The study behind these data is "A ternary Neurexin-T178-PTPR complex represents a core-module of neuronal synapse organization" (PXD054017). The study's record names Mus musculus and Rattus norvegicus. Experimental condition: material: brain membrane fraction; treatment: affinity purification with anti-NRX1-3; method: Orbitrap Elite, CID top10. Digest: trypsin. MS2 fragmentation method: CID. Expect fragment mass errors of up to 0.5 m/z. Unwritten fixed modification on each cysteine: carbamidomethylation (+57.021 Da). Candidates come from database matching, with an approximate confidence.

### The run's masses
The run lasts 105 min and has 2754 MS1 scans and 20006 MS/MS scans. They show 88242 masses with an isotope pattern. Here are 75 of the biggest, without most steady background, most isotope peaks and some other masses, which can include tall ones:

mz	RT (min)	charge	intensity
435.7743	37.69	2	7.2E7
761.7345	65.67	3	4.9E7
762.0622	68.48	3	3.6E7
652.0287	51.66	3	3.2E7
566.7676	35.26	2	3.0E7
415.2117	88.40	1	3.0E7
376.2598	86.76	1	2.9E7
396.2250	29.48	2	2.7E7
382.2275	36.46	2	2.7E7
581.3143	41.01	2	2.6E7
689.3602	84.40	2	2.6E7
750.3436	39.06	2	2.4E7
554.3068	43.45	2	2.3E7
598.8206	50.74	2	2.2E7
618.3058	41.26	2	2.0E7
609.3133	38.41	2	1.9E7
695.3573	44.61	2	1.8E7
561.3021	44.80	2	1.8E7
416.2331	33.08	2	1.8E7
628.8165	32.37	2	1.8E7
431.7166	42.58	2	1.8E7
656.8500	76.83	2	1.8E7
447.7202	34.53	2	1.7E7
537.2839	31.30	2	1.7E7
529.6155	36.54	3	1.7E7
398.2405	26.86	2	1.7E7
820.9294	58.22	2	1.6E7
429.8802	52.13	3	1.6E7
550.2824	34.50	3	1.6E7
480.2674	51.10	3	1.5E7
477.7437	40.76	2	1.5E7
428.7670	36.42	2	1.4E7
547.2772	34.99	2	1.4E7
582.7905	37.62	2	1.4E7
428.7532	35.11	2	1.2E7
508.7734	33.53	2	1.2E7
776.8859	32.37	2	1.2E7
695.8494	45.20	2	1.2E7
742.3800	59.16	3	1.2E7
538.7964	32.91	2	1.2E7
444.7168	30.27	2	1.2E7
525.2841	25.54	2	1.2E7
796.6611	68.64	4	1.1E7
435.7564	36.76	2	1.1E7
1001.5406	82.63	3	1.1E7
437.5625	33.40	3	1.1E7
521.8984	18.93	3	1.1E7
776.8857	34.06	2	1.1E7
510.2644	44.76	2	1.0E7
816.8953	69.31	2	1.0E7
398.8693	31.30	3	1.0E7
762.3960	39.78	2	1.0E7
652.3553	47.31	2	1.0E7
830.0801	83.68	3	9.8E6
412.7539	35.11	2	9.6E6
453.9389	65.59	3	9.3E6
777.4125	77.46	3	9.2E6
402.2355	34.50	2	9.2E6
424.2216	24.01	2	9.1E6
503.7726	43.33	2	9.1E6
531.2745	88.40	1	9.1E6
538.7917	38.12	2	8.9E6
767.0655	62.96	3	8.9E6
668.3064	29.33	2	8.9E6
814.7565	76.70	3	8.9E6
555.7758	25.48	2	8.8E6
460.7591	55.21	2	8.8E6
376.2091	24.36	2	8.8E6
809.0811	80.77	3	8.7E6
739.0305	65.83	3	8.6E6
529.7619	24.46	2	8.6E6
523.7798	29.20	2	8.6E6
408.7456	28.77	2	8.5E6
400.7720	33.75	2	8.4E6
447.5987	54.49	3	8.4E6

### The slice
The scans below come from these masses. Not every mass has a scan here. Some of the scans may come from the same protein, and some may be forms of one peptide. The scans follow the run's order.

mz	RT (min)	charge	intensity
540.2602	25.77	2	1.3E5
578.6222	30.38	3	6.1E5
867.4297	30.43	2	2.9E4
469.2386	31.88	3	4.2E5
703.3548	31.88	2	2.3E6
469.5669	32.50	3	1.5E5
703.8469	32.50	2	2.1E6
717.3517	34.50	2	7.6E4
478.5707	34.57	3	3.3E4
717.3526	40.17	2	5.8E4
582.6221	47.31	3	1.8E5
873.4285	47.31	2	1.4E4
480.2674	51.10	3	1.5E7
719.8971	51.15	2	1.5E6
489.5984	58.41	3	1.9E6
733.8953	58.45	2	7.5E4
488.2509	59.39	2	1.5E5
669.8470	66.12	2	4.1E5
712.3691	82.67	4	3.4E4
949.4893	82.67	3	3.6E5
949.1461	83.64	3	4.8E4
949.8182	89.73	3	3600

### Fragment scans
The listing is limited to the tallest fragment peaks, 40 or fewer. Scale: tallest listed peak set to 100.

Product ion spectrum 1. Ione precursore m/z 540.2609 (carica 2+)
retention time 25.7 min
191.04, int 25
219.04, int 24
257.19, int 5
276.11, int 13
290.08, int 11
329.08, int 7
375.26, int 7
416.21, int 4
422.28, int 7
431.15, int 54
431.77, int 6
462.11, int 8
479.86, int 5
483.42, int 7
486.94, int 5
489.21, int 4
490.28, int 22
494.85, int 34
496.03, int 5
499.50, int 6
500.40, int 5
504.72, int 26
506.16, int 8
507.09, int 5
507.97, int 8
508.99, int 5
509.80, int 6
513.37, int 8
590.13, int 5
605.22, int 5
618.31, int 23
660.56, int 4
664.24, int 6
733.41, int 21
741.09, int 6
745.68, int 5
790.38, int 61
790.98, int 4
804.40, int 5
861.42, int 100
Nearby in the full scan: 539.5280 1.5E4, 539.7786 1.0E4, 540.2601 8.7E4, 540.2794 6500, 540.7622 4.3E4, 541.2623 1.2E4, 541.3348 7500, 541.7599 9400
Fragment ions: y2 at 276.11, y3 at 375.26, y4 at 490.28, y5 at 618.31, y6 at 733.41, y7 at 790.38, y8 at 861.42, y8^2+ at 431.15, y9^2+ at 504.72, b2 at 219.04, b3 at 290.08, b5 at 462.11, b6 at 590.13, b8 at 804.40, b4-H2O at 329.08, a2 at 191.04
Peptide candidates:
- AFAGDQDVTR | 99%

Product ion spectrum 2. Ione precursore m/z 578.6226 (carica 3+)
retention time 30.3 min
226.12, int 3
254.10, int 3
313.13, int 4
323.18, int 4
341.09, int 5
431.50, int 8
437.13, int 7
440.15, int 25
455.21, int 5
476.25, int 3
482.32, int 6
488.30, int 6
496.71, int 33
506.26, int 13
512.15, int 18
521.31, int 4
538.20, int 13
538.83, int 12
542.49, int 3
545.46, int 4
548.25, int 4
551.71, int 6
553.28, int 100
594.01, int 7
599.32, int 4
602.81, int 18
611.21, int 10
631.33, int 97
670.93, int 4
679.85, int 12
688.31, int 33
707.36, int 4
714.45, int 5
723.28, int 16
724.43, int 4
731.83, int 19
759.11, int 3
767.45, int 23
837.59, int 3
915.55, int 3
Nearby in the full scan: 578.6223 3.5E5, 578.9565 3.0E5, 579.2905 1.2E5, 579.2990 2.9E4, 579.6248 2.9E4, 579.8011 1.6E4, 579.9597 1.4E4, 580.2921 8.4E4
Fragment ions: y7^2+ at 440.15, y8^2+ at 496.71, y9^2+ at 553.28, y10^2+ at 602.81, y11^2+ at 631.33, y12^2+ at 688.31, y13^2+ at 731.83, y14^2+ at 767.45, b3-H2O at 254.10, b4-H2O at 341.09, b5-H2O at 455.21, b7-H2O at 611.21, y14-H2O^3+ or y14-NH3^3+ at 506.26, b6-H2O or y14^3+ at 512.15
Peptide candidates:
- EAASNGVLIQM[+15.9949]EKGDR | 99%

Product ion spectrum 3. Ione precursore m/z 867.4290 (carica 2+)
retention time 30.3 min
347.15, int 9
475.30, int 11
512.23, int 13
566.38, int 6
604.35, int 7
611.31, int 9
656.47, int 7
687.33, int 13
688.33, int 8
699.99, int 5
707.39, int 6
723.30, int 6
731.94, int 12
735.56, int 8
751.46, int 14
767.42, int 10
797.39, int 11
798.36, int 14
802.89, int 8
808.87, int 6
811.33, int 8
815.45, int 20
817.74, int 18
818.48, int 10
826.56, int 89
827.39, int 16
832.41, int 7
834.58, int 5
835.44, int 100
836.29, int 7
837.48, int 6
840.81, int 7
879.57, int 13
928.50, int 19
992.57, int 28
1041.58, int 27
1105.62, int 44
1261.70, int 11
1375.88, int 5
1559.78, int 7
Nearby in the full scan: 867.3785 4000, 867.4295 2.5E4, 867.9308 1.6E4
Fragment ions: y3 at 347.15, y4 at 475.30, y5 at 604.35, y6 at 751.46, y7 at 879.57, y8 at 992.57, y9 at 1105.62, y11 at 1261.70, y12 at 1375.88, y13^2+ at 731.94, y14^2+ at 767.42, y15^2+ at 802.89, b15 at 1559.78, b6-H2O at 512.23, b7-H2O at 611.31
Peptide candidates:
- EAASNGVLIQM[+15.9949]EKGDR | 99%

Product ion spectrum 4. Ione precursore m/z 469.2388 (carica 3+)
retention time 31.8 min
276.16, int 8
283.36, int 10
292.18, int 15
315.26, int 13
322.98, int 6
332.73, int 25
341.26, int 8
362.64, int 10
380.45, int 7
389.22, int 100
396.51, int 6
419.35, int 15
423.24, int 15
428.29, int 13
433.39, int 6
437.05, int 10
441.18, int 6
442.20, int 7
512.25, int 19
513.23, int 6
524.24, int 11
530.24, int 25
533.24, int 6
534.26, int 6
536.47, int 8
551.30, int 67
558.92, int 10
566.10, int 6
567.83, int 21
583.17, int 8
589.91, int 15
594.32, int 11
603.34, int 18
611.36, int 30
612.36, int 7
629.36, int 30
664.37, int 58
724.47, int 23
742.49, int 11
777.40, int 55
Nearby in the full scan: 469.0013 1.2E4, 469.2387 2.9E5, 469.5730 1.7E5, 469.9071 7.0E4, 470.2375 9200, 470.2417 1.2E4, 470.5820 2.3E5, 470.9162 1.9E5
Compared with scan 3, this peptide measures about 328.15 Da lighter. Moved by the same mass: that scan's y5 to 276.16 (y2 here), y6 to 423.24 (y3 here), y7 to 551.30 (y4 here), y8 to 664.37 (y5 here), y9 to 777.40 (y6 here).
Fragment ions: y2 at 276.16, y3 at 423.24, y4 at 551.30, y5 at 664.37, y5^2+ at 332.73, y6 at 777.40, y6^2+ at 389.22, y9^2+ at 524.24, y10^2+ at 567.83, y11^2+ at 603.34, b6 at 530.24, b7 at 629.36, b7^2+ at 315.26, b8 at 742.49, b9^2+ at 428.29, y4-H2O at 533.24, y4-NH3 at 534.26, y10-H2O^2+ at 558.92, y11-H2O^2+ at 594.32, b4-H2O at 341.26, b6-H2O at 512.25, b7-H2O at 611.36, b9-H2O^2+ at 419.35, b7-H2O isotope at 612.36
Peptide candidates:
- EAASNGVLIQM[+15.9949]EK | 99%

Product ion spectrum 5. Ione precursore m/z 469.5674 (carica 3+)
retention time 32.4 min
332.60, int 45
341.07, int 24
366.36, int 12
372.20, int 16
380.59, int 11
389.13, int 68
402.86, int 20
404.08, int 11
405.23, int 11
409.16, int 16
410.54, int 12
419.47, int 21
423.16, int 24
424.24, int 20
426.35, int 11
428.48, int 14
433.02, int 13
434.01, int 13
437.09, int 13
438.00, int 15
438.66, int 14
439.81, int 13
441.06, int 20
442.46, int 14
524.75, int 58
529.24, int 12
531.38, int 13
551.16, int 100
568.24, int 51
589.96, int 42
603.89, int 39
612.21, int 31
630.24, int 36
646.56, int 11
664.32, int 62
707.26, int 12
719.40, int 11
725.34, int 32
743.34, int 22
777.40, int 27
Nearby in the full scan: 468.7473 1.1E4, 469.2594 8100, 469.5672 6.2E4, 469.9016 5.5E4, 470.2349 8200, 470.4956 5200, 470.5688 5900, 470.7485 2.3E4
Relative to scan 4, the neutral mass is about 0.99 Da heavier. Recurring here: scan 4's y3, y4, y5, y6, y6^2+ and y10^2+.
Fragment ions: y3 at 423.16, y4 at 551.16, y5 at 664.32, y6 at 777.40, y6^2+ at 389.13, y7^2+ at 438.66, y9^2+ at 524.75, y10^2+ at 568.24, y11^2+ at 603.89, b7 at 630.24, b8 at 743.34, b8^2+ at 372.20
Peptide candidates:
- EAASN[+0.9840]GVLIQM[+15.9949]EK | 98%

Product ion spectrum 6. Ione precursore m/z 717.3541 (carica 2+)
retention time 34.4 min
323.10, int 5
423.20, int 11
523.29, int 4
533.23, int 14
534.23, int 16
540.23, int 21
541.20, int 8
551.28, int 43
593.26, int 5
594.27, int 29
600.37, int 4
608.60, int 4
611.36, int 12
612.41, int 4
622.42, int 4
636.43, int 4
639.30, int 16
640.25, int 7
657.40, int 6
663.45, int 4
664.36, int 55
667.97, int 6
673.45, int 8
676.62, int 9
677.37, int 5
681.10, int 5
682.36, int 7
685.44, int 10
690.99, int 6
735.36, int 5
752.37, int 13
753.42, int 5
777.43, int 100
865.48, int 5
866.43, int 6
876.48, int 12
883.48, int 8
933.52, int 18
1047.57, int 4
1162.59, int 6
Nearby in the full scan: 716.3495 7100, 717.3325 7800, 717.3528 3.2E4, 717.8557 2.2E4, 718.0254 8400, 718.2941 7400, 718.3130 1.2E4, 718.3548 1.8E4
Against scan 4, this peptide measures about 28.00 Da heavier. Recurring here: scan 4's y3, y4, y5 and y6. Moved by the same mass: that scan's b7 to 657.40.
Fragment ions: y3 at 423.20, y4 at 551.28, y5 at 664.36, y6 at 777.43, y7 at 876.48, y8 at 933.52, y9 at 1047.57, y10 at 1162.59, b7 at 657.40, b9 at 883.48, y4-H2O at 533.23, y4-NH3 at 534.23, b6-H2O at 540.23, b7-H2O at 639.30, b8-H2O at 752.37, b9-H2O at 865.48, b9-NH3 at 866.43
Peptide candidates:
- EAAS[+27.9949]NGVLIQM[+15.9949]EK | 90%

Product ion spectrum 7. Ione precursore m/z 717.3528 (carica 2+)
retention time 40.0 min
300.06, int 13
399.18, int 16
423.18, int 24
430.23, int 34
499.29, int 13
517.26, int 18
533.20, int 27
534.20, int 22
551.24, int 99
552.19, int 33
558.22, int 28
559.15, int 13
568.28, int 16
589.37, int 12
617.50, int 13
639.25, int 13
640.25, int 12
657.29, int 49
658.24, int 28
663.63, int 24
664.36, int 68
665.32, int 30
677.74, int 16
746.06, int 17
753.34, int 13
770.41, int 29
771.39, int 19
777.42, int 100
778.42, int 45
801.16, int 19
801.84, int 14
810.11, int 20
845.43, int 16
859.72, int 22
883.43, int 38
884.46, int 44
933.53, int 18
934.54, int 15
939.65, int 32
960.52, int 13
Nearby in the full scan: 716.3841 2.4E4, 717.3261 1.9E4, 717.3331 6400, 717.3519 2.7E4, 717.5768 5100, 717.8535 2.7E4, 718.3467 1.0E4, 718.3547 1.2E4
The same precursor as scan 6, but 6 min later. A modification may sit on another residue here, which would move the fragments between the two sites. The peaks in common include scan 6's b7, b9, y3, y4, y5, y6 and y8.
Fragment ions: y3 at 423.18, y4 at 551.24, y5 at 664.36, y6 at 777.42, y8 at 933.53, b3 at 300.06, b6 at 558.22, b7 at 657.29, b8 at 770.41, b9 at 883.43, y4-H2O at 533.20, b7-H2O at 639.25, b8-NH3 at 753.34, y4 isotope at 552.19, b6 isotope at 559.15, b7 isotope at 658.24, y5 isotope at 665.32, b8 isotope at 771.39, y6 isotope at 778.42
Peptide candidates:
- [+27.9949]-EAASNGVLIQM[+15.9949]EK | 55%
- EAAS[+27.9949]NGVLIQM[+15.9949]EK | 25%
Same sequence; the site is what is uncertain.

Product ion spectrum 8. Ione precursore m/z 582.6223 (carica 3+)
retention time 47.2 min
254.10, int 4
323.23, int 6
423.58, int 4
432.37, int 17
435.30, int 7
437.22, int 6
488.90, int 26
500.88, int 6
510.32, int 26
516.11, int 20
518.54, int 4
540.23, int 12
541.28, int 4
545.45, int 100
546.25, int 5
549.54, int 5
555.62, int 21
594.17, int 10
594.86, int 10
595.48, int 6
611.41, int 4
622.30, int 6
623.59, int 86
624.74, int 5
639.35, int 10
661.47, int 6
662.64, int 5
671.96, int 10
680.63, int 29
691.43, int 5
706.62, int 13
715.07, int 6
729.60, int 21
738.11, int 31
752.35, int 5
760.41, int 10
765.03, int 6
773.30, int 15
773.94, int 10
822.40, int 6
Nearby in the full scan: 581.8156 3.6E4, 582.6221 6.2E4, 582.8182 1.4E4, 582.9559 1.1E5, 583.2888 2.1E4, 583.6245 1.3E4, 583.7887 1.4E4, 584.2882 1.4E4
Fragment ions: y7^2+ at 432.37, y8^2+ at 488.90, y9^2+ at 545.45, y10^2+ at 594.86, y11^2+ at 623.59, y12^2+ at 680.63, y13^2+ at 738.11, y14^2+ at 773.30, y14^3+ at 516.11, b3-H2O at 254.10, b6-H2O at 540.23, b7-H2O at 639.35, b8-H2O at 752.35
Peptide candidates:
- EAAS[+27.9949]NGVLIQMEKGDR | 85%

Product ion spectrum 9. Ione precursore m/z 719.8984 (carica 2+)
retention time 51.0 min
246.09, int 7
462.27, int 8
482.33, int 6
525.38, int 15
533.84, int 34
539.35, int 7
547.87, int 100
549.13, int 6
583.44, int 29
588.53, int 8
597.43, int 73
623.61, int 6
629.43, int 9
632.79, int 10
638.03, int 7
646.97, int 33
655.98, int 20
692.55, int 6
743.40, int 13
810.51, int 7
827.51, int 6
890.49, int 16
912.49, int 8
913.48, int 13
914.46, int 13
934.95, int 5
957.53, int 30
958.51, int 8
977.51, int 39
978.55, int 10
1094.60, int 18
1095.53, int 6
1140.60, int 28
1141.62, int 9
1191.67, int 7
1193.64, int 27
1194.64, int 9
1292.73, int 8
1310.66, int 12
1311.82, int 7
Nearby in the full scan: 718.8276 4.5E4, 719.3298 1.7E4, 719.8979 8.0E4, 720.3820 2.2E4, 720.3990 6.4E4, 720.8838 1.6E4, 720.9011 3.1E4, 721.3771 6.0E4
Fragment ions: y2 at 246.09, y4 at 482.33, y5 at 629.43, y6 at 743.40, y7 at 890.49, y8 at 977.51, y9 at 1140.60, y11 at 1310.66, y11^2+ at 655.98, b4 at 462.27, b7 at 810.51, b8 at 957.53, b9 at 1094.60, b9^2+ at 547.87, b10 at 1193.64, b10^2+ at 597.43, b11 at 1292.73, b11^2+ or y11-H2O^2+ at 646.97, b8 isotope at 958.51, y8 isotope at 978.55, b9 isotope at 1095.53, y9 isotope at 1141.62, b10 isotope at 1194.64, y11 isotope at 1311.82
Peptide candidates:
- KGIYSFNFHVVK | 99%

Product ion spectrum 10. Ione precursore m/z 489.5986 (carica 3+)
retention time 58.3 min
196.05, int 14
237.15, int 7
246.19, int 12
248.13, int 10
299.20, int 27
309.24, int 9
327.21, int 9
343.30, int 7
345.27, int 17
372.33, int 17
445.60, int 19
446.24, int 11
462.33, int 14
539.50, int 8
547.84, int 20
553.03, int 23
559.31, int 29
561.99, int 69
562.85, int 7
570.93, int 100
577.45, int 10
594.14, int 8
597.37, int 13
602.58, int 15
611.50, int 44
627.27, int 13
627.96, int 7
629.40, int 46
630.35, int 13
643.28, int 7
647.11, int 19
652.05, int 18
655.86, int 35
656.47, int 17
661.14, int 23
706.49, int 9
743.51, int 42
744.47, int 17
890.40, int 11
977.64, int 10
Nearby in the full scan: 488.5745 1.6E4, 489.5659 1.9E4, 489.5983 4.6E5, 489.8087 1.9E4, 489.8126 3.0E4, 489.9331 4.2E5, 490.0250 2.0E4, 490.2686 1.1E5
Compared with scan 9, the neutral mass is about 27.99 Da heavier. Shared peaks include that scan's y2, y5, y6, y7, y8 and y11^2+. Moved by the same mass, divided by the ion's charge: that scan's b9^2+ to 561.99, b10^2+ to 611.50.
Fragment ions: y2 at 246.19, y3 at 345.27, y5 at 629.40, y6 at 743.51, y6^2+ at 372.33, y7 at 890.40, y7^2+ at 445.60, y8 at 977.64, y9^2+ at 570.93, y10^2+ at 627.27, y11^2+ at 655.86, b3 at 327.21, b5 at 577.45, b9^2+ at 561.99, b10^2+ at 611.50, b11^2+ at 661.14, y11-H2O^2+ at 647.11, b2-H2O at 196.05, b3-H2O at 309.24, b5-H2O at 559.31, b9-H2O^2+ at 553.03, b10-H2O^2+ at 602.58, b11-H2O^2+ at 652.05, a3 at 299.20, a4 at 462.33, y5 isotope at 630.35, y6 isotope at 744.47
Peptide candidates:
- [+27.9949]-KGIYSFNFHVVK | 85%

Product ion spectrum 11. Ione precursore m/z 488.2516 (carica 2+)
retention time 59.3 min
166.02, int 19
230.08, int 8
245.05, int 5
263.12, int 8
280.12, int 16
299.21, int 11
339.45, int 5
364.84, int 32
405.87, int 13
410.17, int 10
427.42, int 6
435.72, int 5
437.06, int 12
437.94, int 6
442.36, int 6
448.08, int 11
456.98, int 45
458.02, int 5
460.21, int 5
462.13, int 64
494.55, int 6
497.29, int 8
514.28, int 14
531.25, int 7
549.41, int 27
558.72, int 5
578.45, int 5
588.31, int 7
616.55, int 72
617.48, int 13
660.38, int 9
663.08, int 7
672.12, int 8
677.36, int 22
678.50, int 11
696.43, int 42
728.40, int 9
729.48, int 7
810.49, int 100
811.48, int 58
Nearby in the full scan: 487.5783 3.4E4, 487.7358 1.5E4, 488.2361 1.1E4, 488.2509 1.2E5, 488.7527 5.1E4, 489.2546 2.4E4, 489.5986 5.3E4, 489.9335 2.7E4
Against scan 9, this peptide measures about 463.29 Da lighter. Recurring here: scan 9's b7. Moved by the same mass: that scan's y5 to 166.02 (y1 here), y6 to 280.12 (y2 here), y7 to 427.42 (y3 here), y8 to 514.28 (y4 here), y9 to 677.36 (y5 here).
Fragment ions: y1 at 166.02, y2 at 280.12, y3 at 427.42, y4 at 514.28, y5 at 677.36, b3 at 299.21, b5 at 549.41, b6 at 696.43, b7 at 810.49, b7^2+ at 405.87, y2-NH3 at 263.12, y3-NH3 at 410.17, y4-NH3 at 497.29, y5-NH3 at 660.38, b5-H2O at 531.25, y5 isotope at 678.50, b7 isotope at 811.48
Peptide candidates:
- KGIYSFNF | 99%

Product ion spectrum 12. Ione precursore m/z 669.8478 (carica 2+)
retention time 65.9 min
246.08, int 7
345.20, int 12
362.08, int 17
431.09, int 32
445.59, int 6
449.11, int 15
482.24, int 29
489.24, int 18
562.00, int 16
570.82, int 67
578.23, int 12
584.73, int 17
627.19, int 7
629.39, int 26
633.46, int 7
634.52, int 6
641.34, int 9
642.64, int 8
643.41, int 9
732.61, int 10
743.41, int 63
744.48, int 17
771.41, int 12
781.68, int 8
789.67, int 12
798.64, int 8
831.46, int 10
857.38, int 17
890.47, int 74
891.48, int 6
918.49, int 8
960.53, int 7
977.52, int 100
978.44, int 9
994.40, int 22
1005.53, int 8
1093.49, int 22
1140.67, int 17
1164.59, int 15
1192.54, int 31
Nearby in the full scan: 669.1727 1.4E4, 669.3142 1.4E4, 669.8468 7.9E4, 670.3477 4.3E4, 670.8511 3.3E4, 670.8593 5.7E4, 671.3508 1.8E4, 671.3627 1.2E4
Relative to scan 10, this peptide measures about 128.09 Da lighter. The peaks in common include scan 10's y3, y5, y6, y7, y7^2+, y8, y9^2+ and y10^2+. Moved by the same mass: scan 10's b5 to 449.11 (b4 here).
Fragment ions: y2 at 246.08, y3 at 345.20, y4 at 482.24, y5 at 629.39, y6 at 743.41, y7 at 890.47, y7^2+ at 445.59, y8 at 977.52, y8^2+ at 489.24, y9 at 1140.67, y9^2+ at 570.82, y10^2+ at 627.19, b3 at 362.08, b4 at 449.11, b7 at 857.38, b8 at 994.40, b9 at 1093.49, b10 at 1192.54, y8-NH3 at 960.53, y9-H2O^2+ at 562.00, b4-H2O at 431.09, b5-H2O at 578.23, a10 at 1164.59, y6 isotope at 744.48, y7 isotope at 891.48, y8 isotope at 978.44
Peptide candidates:
- [+27.9949]-GIYSFNFHVVK | 90%

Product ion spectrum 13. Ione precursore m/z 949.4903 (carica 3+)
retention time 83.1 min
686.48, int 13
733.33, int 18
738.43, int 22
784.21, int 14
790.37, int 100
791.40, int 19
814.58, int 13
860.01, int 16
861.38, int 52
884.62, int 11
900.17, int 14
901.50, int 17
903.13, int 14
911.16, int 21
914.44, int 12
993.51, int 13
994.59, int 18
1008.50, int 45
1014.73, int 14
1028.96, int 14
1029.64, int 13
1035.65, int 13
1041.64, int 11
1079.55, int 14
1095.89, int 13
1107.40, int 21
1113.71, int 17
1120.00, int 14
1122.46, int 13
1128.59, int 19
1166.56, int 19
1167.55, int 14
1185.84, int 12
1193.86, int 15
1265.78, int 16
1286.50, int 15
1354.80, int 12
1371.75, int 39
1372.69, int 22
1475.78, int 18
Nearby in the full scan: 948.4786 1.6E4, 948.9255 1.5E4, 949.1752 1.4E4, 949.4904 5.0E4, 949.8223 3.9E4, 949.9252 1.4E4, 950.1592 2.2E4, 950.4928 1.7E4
Against scan 1, the neutral mass is about 1766.94 Da heavier. Shared peaks include scan 1's y6, y7 and y8.
Fragment ions: y6 at 733.33, y7 at 790.37, y8 at 861.38, y9 at 1008.50, y10 at 1079.55, y11 at 1166.56, y14 at 1475.78, y14^2+ at 738.43, y16^2+ at 860.01, y20^2+ at 1095.89, b8 at 901.50, b9 at 1014.73, b10 at 1128.59, b12 at 1371.75, b16^2+ at 884.62, b18^2+ at 993.51, b19^2+ at 1028.96, b24^2+ at 1286.50, b17-H2O^2+ at 911.16, y7 isotope at 791.40, y11 isotope at 1167.55, b12 isotope at 1372.69
Peptide candidates:
- QTIQVSLMLNGWPVISAFAGDQDVTR | 90%

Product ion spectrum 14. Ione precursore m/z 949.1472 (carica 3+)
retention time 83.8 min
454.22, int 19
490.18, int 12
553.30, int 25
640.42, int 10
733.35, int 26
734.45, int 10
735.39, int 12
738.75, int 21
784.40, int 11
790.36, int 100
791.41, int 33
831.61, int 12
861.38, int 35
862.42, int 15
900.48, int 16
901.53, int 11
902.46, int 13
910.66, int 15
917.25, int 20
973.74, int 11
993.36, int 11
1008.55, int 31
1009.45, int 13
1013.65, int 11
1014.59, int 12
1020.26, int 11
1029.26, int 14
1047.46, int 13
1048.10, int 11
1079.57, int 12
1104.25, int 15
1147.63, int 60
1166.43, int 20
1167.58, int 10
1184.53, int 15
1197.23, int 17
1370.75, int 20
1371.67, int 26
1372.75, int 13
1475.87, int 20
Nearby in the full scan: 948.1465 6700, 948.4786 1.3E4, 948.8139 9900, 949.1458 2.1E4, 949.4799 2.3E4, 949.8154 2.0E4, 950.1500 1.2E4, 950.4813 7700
Compared with scan 13, this peptide measures about 1.03 Da lighter. Shared peaks include that scan's y6, y7, y8, y9, y10, y11, y14 and y14^2+.
Fragment ions: y4 at 490.18, y6 at 733.35, y7 at 790.36, y8 at 861.38, y9 at 1008.55, y10 at 1079.57, y11 at 1166.43, y14 at 1475.87, y14^2+ at 738.75, y17^2+ at 917.25, y18^2+ at 973.74, y19^2+ at 1047.46, b4 at 454.22, b5 at 553.30, b8 at 900.48, b9 at 1013.65, b11 at 1184.53, b12 at 1370.75, b14^2+ at 784.40, b18^2+ at 993.36, b7-H2O at 735.39, b17-H2O^2+ at 910.66, b20-H2O^2+ at 1048.10, b6 or y12^2+ at 640.42, y15^2+ or b15-H2O^2+ at 831.61, y7 isotope at 791.41, y8 isotope at 862.42, b8 isotope at 901.53, y9 isotope at 1009.45
Peptide candidates:
- [-17.0265]-QTIQVSLM[+15.9949]LNGWPVISAFAGDQDVTR | 99%

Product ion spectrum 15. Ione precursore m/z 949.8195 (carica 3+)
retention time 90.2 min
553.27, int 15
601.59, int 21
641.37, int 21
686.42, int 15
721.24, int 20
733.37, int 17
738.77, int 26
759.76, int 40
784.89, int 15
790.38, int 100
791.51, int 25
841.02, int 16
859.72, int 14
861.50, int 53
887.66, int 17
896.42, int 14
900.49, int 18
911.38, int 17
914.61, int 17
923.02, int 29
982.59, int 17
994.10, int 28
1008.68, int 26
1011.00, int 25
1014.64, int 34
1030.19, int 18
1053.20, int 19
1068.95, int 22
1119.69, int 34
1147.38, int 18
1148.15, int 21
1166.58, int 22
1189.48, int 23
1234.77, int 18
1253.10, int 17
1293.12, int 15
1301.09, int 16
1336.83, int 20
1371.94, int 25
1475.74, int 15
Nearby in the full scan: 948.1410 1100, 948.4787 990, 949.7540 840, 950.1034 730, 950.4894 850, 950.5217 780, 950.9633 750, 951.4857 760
Relative to scan 13, this peptide measures about 0.99 Da heavier. Recurring here: scan 13's b9, y6, y7, y8, y9, y11, y14 and y14^2+.
Fragment ions: y6 at 733.37, y7 at 790.38, y8 at 861.50, y9 at 1008.68, y11 at 1166.58, y14 at 1475.74, y14^2+ at 738.77, y22^2+ at 1189.48, y23^2+ at 1253.10, b9 at 1014.64, b14^2+ at 784.89, b18^2+ at 994.10, b5-NH3 at 553.27, y7 isotope at 791.51
Peptide candidates:
- QTIQVSLMLN[+0.9840]GWPVISAFAGDQDVTR | 65%

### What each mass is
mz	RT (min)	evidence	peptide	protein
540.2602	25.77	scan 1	AFAGDQDVTR	Cbln1 (or a close relative)
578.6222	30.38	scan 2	EAASNGVLIQM[+15.9949]EKGDR	Cbln1
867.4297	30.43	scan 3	EAASNGVLIQM[+15.9949]EKGDR	Cbln1
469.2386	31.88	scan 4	EAASNGVLIQM[+15.9949]EK	Cbln1
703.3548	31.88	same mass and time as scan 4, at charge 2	EAASNGVLIQM[+15.9949]EK	Cbln1
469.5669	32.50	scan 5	EAASN[+0.9840]GVLIQM[+15.9949]EK	Cbln1
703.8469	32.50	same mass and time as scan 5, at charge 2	EAASN[+0.9840]GVLIQM[+15.9949]EK	Cbln1
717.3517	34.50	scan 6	EAAS[+27.9949]NGVLIQM[+15.9949]EK	Cbln1
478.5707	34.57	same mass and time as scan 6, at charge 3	EAAS[+27.9949]NGVLIQM[+15.9949]EK	Cbln1
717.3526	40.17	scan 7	[+27.9949]-EAASNGVLIQM[+15.9949]EK (site uncertain)	Cbln1
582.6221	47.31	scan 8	EAAS[+27.9949]NGVLIQMEKGDR	Cbln1
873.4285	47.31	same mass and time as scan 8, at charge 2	EAAS[+27.9949]NGVLIQMEKGDR	Cbln1
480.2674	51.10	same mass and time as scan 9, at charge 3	KGIYSFNFHVVK	Cbln1
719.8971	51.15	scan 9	KGIYSFNFHVVK	Cbln1
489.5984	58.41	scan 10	[+27.9949]-KGIYSFNFHVVK	Cbln1
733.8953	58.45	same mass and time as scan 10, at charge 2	[+27.9949]-KGIYSFNFHVVK	Cbln1
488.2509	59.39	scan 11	KGIYSFNF	Cbln1
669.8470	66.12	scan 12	[+27.9949]-GIYSFNFHVVK	Cbln1
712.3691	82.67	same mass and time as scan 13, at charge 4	QTIQVSLMLNGWPVISAFAGDQDVTR	Cbln1
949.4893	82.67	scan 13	QTIQVSLMLNGWPVISAFAGDQDVTR	Cbln1
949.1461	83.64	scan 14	[-17.0265]-QTIQVSLM[+15.9949]LNGWPVISAFAGDQDVTR	Cbln1
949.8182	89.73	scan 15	QTIQVSLMLN[+0.9840]GWPVISAFAGDQDVTR (uncertain)	Cbln1, if the peptide is right

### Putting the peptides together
- Scans 1, 2, 3, 4, 5, 6, 7, 8, 9, 10, 11, 12, 13 and 14: 7 peptides of Cerebellin-1 (Cbln1, Q9R171). These scans cover residues 109-120 and 125-166 of its 193 residues. 1 of the peptides could also come from a close relative. Scan 15 may belong here too.